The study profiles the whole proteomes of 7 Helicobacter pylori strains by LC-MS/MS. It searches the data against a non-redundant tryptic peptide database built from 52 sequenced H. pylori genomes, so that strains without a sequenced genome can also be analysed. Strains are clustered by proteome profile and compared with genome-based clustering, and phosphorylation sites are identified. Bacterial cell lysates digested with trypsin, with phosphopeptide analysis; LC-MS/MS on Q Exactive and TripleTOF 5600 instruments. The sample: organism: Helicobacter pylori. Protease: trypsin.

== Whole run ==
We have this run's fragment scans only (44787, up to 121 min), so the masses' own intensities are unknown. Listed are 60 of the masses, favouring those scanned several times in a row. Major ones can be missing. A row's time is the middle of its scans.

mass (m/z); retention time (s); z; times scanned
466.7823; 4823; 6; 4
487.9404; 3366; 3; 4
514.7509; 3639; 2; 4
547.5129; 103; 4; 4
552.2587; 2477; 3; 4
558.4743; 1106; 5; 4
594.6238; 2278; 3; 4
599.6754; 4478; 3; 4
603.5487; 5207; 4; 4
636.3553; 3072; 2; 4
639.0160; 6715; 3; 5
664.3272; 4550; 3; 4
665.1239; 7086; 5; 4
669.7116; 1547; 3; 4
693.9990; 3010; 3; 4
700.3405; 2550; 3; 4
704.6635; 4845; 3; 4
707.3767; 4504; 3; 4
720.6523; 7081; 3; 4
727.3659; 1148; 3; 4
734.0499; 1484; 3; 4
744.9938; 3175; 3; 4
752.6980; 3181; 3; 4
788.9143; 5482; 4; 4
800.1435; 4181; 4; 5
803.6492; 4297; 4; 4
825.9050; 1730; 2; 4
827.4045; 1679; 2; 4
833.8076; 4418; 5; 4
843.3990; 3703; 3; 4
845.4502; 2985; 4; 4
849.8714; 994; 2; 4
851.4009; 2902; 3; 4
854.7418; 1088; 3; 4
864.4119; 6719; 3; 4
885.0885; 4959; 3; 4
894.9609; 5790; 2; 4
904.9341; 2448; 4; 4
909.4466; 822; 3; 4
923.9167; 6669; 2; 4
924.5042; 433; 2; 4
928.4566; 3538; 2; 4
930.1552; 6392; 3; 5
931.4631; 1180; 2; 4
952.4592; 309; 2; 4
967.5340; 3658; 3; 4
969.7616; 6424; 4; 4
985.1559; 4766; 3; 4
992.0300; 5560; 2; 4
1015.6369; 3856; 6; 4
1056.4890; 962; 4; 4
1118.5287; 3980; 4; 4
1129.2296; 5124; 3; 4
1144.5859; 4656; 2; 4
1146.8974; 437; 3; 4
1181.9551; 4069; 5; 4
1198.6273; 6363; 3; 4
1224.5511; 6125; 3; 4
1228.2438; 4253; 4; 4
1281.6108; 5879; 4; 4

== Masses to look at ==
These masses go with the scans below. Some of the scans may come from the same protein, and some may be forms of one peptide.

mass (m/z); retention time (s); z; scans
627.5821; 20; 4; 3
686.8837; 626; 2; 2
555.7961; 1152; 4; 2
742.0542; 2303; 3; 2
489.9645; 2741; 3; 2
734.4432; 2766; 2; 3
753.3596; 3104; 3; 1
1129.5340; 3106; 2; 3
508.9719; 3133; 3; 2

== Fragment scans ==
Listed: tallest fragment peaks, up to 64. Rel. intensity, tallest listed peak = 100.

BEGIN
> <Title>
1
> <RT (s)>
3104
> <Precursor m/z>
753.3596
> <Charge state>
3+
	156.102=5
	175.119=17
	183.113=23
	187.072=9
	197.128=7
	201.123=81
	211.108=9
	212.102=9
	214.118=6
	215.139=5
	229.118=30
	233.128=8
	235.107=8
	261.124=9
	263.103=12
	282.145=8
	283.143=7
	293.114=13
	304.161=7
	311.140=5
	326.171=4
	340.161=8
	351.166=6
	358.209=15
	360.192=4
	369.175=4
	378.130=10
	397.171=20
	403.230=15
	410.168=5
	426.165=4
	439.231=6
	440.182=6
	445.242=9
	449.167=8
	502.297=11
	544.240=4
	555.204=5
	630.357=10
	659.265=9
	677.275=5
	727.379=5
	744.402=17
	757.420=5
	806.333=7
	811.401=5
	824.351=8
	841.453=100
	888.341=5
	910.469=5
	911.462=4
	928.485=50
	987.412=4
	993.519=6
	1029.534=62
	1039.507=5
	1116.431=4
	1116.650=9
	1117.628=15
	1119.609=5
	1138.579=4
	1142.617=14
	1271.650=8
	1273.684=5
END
Candidate: EVADFDFYEITSPNQVVER
Certainty: 0.99
Fragment annotation:
  175.119 y_1
  304.161 y_2
  403.230 y_3
  502.297 y_4
  630.357 y_5
  744.402 y_6
  841.453 y_7
  928.485 y_8
  1029.534 y_9
  1142.617 y_10
  1271.650 y_11
  229.118 b_2
  677.275 b_6
  824.351 b_7
  987.412 b_8
  727.379 y_6-NH3
  910.469 y_8-H2O
  911.462 y_8-NH3
  211.108 b_2-H2O
  282.145 b_3-H2O
  397.171 b_4-H2O
  544.240 b_5-H2O
  659.265 b_6-H2O
  806.333 b_7-H2O
  201.123 a_2
  187.072 int. AD
  197.128 int. IT-H2O
  212.102 int. PN
  215.139 int. IT
  235.107 int. DF-CO
  263.103 int. DF
  283.143 int. FY-CO
  293.114 int. YE
  311.140 int. FY
  340.161 int. PNQ
  378.130 int. DFD
  426.165 int. DFY
  439.231 int. PNQV
  440.182 int. FYE
  449.167 int. ADFD

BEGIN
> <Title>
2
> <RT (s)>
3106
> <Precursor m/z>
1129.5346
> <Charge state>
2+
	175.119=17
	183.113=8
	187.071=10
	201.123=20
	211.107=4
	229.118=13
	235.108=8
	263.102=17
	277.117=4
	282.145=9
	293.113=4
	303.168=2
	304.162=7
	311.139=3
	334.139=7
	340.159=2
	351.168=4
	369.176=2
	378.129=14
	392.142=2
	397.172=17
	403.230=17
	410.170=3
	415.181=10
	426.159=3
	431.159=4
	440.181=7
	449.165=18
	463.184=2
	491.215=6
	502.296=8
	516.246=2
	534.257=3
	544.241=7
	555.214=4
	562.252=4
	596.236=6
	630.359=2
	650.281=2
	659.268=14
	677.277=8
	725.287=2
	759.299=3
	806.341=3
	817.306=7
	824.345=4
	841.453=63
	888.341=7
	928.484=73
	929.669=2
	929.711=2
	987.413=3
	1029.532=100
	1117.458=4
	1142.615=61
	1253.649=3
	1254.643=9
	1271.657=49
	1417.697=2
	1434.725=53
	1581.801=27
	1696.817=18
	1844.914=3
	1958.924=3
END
The same neutral mass as scan 1, at another charge and at about the same time. Shared peaks include that scan's y_3, y_4, y_5, y_7, y_8, y_9, y_10 and y_11.
Candidate: EVADFDFYEITSPNQVVER
Certainty: 0.99
Fragment annotation:
  175.119 y_1
  304.162 y_2
  403.230 y_3
  502.296 y_4
  630.359 y_5
  841.453 y_7
  928.484 y_8
  1029.532 y_9
  1142.615 y_10
  1271.657 y_11
  1434.725 y_12
  1581.801 y_13
  1696.817 y_14
  1958.924 y_16
  229.118 b_2
  415.181 b_4
  562.252 b_5
  677.277 b_6
  824.345 b_7
  987.413 b_8
  1253.649 y_11-H2O
  1254.643 y_11-NH3
  1417.697 y_12-NH3
  211.107 b_2-H2O
  282.145 b_3-H2O
  397.172 b_4-H2O
  544.241 b_5-H2O
  659.268 b_6-H2O
  806.341 b_7-H2O
  201.123 a_2
  534.257 a_5
  187.071 int. AD
  235.108 int. DF-CO
  263.102 int. DF
  293.113 int. YE
  311.139 int. FY
  334.139 int. ADF
  340.159 int. PNQ
  378.129 int. DFD
  410.170 int. FDF
  440.181 int. FYE
  449.165 int. ADFD

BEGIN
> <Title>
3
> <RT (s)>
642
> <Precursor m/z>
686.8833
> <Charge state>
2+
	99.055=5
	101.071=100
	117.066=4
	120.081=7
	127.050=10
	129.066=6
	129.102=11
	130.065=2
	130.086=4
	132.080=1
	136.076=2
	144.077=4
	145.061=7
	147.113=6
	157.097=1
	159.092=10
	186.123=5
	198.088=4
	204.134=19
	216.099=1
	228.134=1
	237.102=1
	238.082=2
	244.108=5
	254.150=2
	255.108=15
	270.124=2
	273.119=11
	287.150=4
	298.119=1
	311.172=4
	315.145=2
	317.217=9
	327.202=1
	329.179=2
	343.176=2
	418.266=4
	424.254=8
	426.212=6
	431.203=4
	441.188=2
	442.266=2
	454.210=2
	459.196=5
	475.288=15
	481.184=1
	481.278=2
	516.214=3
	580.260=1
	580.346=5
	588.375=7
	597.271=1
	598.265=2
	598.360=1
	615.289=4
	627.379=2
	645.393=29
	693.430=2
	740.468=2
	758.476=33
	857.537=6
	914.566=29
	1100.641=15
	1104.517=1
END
Candidate: GSQWGVIGLGTIGK
Certainty: 0.99
Fragment annotation:
  147.113 y_1
  204.134 y_2
  317.217 y_3
  418.266 y_4
  475.288 y_5
  588.375 y_6
  645.393 y_7
  758.476 y_8
  857.537 y_9
  914.566 y_10
  1100.641 y_11
  145.061 b_2
  273.119 b_3
  459.196 b_4
  615.289 b_6
  129.102 y_1-H2O
  130.086 y_1-NH3
  186.123 y_2-H2O
  627.379 y_7-H2O
  740.468 y_8-H2O
  127.050 b_2-H2O
  255.108 b_3-H2O
  441.188 b_4-H2O
  598.265 b_6-NH3
  117.066 a_2
  431.203 a_4
  157.097 int. GV
  198.088 int. SQ-H2O
  216.099 int. SQ
  228.134 int. GLG
  244.108 int. WG
  287.150 int. QW-CO
  315.145 int. QW
  327.202 int. GVIG
  329.179 int. GLGT
  343.176 int. WGV
  101.071 imm Q
  159.092 imm W

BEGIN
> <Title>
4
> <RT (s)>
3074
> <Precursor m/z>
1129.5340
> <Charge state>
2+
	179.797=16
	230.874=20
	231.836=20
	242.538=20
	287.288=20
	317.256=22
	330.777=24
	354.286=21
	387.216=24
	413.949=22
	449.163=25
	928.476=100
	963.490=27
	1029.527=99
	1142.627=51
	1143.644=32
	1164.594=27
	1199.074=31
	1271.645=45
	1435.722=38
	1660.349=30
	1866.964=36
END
The same precursor as scan 2. Shared peaks include scan 2's y_8, y_9, y_10 and y_11.
Candidate: EVADFDFYEITSPNQVVER
Certainty: 0.60
Fragment annotation:
  928.476 y_8
  1029.527 y_9
  1142.627 y_10
  1271.645 y_11

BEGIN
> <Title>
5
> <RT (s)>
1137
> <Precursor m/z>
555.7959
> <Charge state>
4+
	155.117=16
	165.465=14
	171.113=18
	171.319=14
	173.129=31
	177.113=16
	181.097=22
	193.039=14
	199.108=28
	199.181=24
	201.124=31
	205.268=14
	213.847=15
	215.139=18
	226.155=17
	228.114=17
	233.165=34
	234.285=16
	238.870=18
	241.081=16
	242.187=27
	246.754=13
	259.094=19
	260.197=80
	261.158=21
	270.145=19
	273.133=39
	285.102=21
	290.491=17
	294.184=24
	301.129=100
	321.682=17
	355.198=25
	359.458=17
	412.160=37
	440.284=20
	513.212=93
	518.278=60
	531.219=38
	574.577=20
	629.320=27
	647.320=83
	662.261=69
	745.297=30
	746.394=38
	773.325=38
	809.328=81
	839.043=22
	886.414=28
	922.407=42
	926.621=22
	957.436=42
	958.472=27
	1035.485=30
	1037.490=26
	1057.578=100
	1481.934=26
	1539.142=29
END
Candidate: HYETMFILKPTLVEEEIK
Certainty: 0.99
Fragment annotation:
  260.197 y_2
  518.278 y_4
  647.320 y_5
  746.394 y_6
  1057.578 y_9
  301.129 b_2
  531.219 b_4
  662.261 b_5
  809.328 b_6
  922.407 b_7
  1035.485 b_8
  242.187 y_2-H2O
  629.320 y_5-H2O
  412.160 b_3-H2O
  513.212 b_4-H2O
  273.133 a_2
  171.113 int. PT-CO
  181.097 int. PT-H2O
  199.108 int. PT
  215.139 int. TL
  226.155 int. KP
  233.165 int. FI-CO
  241.081 int. EE-H2O
  259.094 int. EE
  261.158 int. FI
  440.284 int. LKPT

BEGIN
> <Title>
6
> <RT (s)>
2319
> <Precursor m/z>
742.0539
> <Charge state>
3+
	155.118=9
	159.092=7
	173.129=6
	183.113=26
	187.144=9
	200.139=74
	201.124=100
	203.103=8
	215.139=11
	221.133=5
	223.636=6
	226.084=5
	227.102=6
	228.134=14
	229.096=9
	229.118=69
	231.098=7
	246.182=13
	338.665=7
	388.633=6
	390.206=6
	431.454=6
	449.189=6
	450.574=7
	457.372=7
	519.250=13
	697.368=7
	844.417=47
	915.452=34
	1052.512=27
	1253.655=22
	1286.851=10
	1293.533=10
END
Candidate: DLLTTSDIISIHAPLN(+0.98)ENTR
Certainty: 0.85
Fragment annotation:
  390.206 y_3
  519.250 y_4
  844.417 y_7
  915.452 y_8
  1052.512 y_9
  229.118 b_2
  201.124 a_2
  187.144 int. LT-CO
  203.103 int. TT
  215.139 int. LT

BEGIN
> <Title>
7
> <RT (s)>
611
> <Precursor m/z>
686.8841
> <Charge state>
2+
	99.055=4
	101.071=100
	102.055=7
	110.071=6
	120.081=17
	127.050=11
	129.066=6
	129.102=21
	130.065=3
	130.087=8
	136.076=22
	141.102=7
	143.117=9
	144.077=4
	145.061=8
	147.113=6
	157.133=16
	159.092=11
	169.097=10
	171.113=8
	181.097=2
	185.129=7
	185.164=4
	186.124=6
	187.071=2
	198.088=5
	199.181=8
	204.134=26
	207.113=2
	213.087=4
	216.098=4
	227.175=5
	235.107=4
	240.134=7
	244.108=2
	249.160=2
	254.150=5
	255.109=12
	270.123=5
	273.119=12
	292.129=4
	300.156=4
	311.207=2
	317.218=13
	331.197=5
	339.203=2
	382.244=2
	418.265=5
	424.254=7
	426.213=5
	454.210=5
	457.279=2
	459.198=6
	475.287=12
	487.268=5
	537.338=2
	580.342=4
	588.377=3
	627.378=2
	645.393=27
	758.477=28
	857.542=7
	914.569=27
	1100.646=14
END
Same precursor as scan 3. Shared peaks include scan 3's y_4, y_5, y_6, y_7, y_8, y_9, y_10 and y_11.
Candidate: GSQWGVIGLGTIGK
Certainty: 0.99
Fragment annotation:
  147.113 y_1
  204.134 y_2
  317.218 y_3
  418.265 y_4
  475.287 y_5
  588.377 y_6
  645.393 y_7
  758.477 y_8
  857.542 y_9
  914.569 y_10
  1100.646 y_11
  145.061 b_2
  273.119 b_3
  459.198 b_4
  129.102 y_1-H2O
  130.087 y_1-NH3
  186.124 y_2-H2O
  457.279 y_5-H2O
  627.378 y_7-H2O
  127.050 b_2-H2O
  255.109 b_3-H2O
  101.071 imm Q
  159.092 imm W

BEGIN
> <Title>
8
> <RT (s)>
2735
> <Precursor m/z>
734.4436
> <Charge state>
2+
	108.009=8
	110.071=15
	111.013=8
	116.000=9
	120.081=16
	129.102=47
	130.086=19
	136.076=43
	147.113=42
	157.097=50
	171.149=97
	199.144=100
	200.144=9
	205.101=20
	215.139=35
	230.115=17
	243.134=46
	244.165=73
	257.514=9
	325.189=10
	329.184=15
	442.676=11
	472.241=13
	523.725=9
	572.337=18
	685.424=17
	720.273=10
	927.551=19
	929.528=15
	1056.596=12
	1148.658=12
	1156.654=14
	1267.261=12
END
Candidate: VVITQEILSQLPK
Certainty: 0.99
Fragment annotation:
  147.113 y_1
  244.165 y_2
  572.337 y_5
  685.424 y_6
  927.551 y_8
  1156.654 y_10
  199.144 b_2
  129.102 y_1-H2O
  130.086 y_1-NH3
  171.149 a_2
  215.139 int. IT
  230.115 int. TQ
  243.134 int. EI
  329.184 int. LSQ
  472.241 int. ITQE

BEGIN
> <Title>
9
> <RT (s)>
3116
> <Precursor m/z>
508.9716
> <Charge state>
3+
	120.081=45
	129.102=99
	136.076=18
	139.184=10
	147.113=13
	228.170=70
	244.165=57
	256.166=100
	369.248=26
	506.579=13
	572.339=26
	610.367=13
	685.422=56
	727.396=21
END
Relative to scan 8, this peptide measures about 57.02 Da heavier. The peaks in common include that scan's y_1, y_2, y_5 and y_6. Moved by the same mass: that scan's b_2 to 256.166.
Candidate: (+57.02)-VVITQEILSQLPK
Certainty: 0.70
Fragment annotation:
  147.113 y_1
  244.165 y_2
  572.339 y_5
  685.422 y_6
  256.166 b_2
  369.248 b_3
  727.396 b_6
  129.102 a_1
  228.170 a_2

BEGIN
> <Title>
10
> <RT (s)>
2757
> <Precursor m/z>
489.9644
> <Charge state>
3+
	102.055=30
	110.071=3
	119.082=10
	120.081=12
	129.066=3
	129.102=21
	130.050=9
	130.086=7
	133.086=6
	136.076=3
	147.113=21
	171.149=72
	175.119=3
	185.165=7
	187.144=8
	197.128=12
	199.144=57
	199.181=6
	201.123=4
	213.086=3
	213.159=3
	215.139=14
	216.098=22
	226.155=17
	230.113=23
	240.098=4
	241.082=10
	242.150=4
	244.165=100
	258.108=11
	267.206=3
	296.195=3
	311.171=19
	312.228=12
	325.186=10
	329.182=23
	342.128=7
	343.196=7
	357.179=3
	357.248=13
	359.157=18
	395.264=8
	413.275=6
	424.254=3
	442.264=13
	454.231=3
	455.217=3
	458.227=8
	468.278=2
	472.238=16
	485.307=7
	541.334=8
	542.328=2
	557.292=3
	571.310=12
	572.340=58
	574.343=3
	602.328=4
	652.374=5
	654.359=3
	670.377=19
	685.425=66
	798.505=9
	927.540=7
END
Same neutral mass as scan 8, in a different charge state and at about the same time. The peaks in common include scan 8's b_2, y_1, y_2, y_5 and y_6.
Candidate: VVITQEILSQLPK
Certainty: 0.99
Fragment annotation:
  147.113 y_1
  244.165 y_2
  357.248 y_3
  485.307 y_4
  572.340 y_5
  685.425 y_6
  798.505 y_7
  199.144 b_2
  312.228 b_3
  413.275 b_4
  541.334 b_5
  670.377 b_6
  129.102 y_1-H2O
  130.086 y_1-NH3
  226.155 y_2-H2O
  468.278 y_4-NH3
  395.264 b_4-H2O
  171.149 a_2
  185.165 int. VI-CO
  187.144 int. IT-CO
  197.128 int. IT-H2O
  201.123 int. LS
  213.159 int. VI
  215.139 int. IT
  216.098 int. SQ
  230.113 int. TQ
  240.098 int. QE-H2O
  242.150 int. QL
  258.108 int. QE
  311.171 int. LSQ-H2O
  325.186 int. ITQ-H2O
  329.182 int. LSQ
  343.196 int. ITQ
  359.157 int. TQE
  442.264 int. VITQ
  472.238 int. ITQE
  102.055 imm E

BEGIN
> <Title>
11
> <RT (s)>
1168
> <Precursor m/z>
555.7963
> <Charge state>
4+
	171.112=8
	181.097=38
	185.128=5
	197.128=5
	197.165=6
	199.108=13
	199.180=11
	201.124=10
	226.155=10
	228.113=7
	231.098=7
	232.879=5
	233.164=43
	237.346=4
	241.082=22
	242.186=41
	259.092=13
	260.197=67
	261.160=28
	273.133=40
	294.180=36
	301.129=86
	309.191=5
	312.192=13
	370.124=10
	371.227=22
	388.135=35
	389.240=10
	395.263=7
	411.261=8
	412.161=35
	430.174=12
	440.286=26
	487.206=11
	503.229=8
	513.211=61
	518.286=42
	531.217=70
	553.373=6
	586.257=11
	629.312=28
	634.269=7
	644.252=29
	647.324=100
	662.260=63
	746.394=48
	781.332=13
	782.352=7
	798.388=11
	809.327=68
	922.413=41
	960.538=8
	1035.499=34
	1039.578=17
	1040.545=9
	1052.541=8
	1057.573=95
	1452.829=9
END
The same precursor as scan 5. Recurring here: scan 5's b_6, b_7, b_8, y_2, y_4, y_5, y_6 and y_9.
Candidate: HYETMFILKPTLVEEEIK
Certainty: 0.99
Fragment annotation:
  260.197 y_2
  389.240 y_3
  518.286 y_4
  647.324 y_5
  746.394 y_6
  1057.573 y_9
  301.129 b_2
  430.174 b_3
  531.217 b_4
  662.260 b_5
  809.327 b_6
  922.413 b_7
  1035.499 b_8
  242.186 y_2-H2O
  371.227 y_3-H2O
  629.312 y_5-H2O
  1039.578 y_9-H2O
  1040.545 y_9-NH3
  412.161 b_3-H2O
  513.211 b_4-H2O
  644.252 b_5-H2O
  273.133 a_2
  634.269 a_5
  781.332 a_6
  171.112 int. PT-CO
  181.097 int. PT-H2O
  199.108 int. PT
  226.155 int. KP
  231.098 int. ET
  233.164 int. FI-CO
  241.082 int. EE-H2O
  259.092 int. EE
  261.160 int. FI
  294.180 int. PTL-H2O
  312.192 int. PTL
  370.124 int. EEE-H2O
  388.135 int. EEE
  411.261 int. PTLV
  440.286 int. LKPT
  487.206 int. VEEE

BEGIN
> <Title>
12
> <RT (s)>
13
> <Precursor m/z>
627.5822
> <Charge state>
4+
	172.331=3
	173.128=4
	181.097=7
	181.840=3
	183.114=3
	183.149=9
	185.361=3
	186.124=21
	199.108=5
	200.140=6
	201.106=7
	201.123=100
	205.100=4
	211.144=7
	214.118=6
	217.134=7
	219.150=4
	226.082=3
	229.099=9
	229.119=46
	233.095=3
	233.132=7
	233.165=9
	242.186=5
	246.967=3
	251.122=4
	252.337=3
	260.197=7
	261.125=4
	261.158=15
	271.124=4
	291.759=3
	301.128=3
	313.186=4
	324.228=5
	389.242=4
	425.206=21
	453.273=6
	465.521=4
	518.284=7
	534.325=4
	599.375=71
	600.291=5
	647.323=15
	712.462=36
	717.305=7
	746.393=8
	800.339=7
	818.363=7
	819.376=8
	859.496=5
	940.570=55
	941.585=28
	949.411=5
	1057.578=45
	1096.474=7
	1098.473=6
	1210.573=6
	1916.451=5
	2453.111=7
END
Compared with scan 11, this peptide measures about 287.14 Da heavier. Recurring here: scan 11's y_2, y_3, y_4, y_5, y_6 and y_9. Shifted by that mass: scan 11's b_3 to 717.305 (b_5 here), b_4 to 818.363 (b_6 here), b_5 to 949.411 (b_7 here), b_6 to 1096.474 (b_8 here).
Candidate: MRHYETMFILKPTLVEEEIK
Certainty: 0.99
Fragment annotation:
  260.197 y_2
  389.242 y_3
  518.284 y_4
  647.323 y_5
  746.393 y_6
  1057.578 y_9
  425.206 b_3
  717.305 b_5
  818.363 b_6
  949.411 b_7
  1096.474 b_8
  242.186 y_2-H2O
  271.124 b_2-NH3

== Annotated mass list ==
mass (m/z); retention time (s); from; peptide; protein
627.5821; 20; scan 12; MRHYETMFILKPTLVEEEIK; rpsF
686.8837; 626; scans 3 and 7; GSQWGVIGLGTIGK; D-2-hydroxyacid dehydrogenase (A0AAE7DU11)
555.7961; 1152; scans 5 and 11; HYETMFILKPTLVEEEIK; rpsF
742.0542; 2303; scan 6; DLLTTSDIISIHAPLN(+0.98)ENTR; a variant or close relative of D-2-hydroxyacid dehydrogenase (A0AAE7DU11)
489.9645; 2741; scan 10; VVITQEILSQLPK; D-2-hydroxyacid dehydrogenase (A0AAE7DU11)
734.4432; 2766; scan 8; VVITQEILSQLPK; D-2-hydroxyacid dehydrogenase (A0AAE7DU11)
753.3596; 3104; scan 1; EVADFDFYEITSPNQVVER; D-2-hydroxyacid dehydrogenase (A0AAE7DU11)
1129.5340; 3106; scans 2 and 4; EVADFDFYEITSPNQVVER; D-2-hydroxyacid dehydrogenase (A0AAE7DU11)
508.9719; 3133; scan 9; (+57.02)-VVITQEILSQLPK (uncertain); D-2-hydroxyacid dehydrogenase (A0AAE7DU11), if the peptide is right

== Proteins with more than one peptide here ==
- Scans 1, 2, 3, 6, 7, 8 and 10: 4 peptides of D-2-hydroxyacid dehydrogenase (HK440_01410, A0AAE7DU11) or of its close relatives. Scans 4 and 9 may belong here too.
- Scans 5, 11 and 12: 2 peptides of Small ribosomal subunit protein bS6 (rpsF, P56013). These scans cover residues 1-20 of its 142 residues.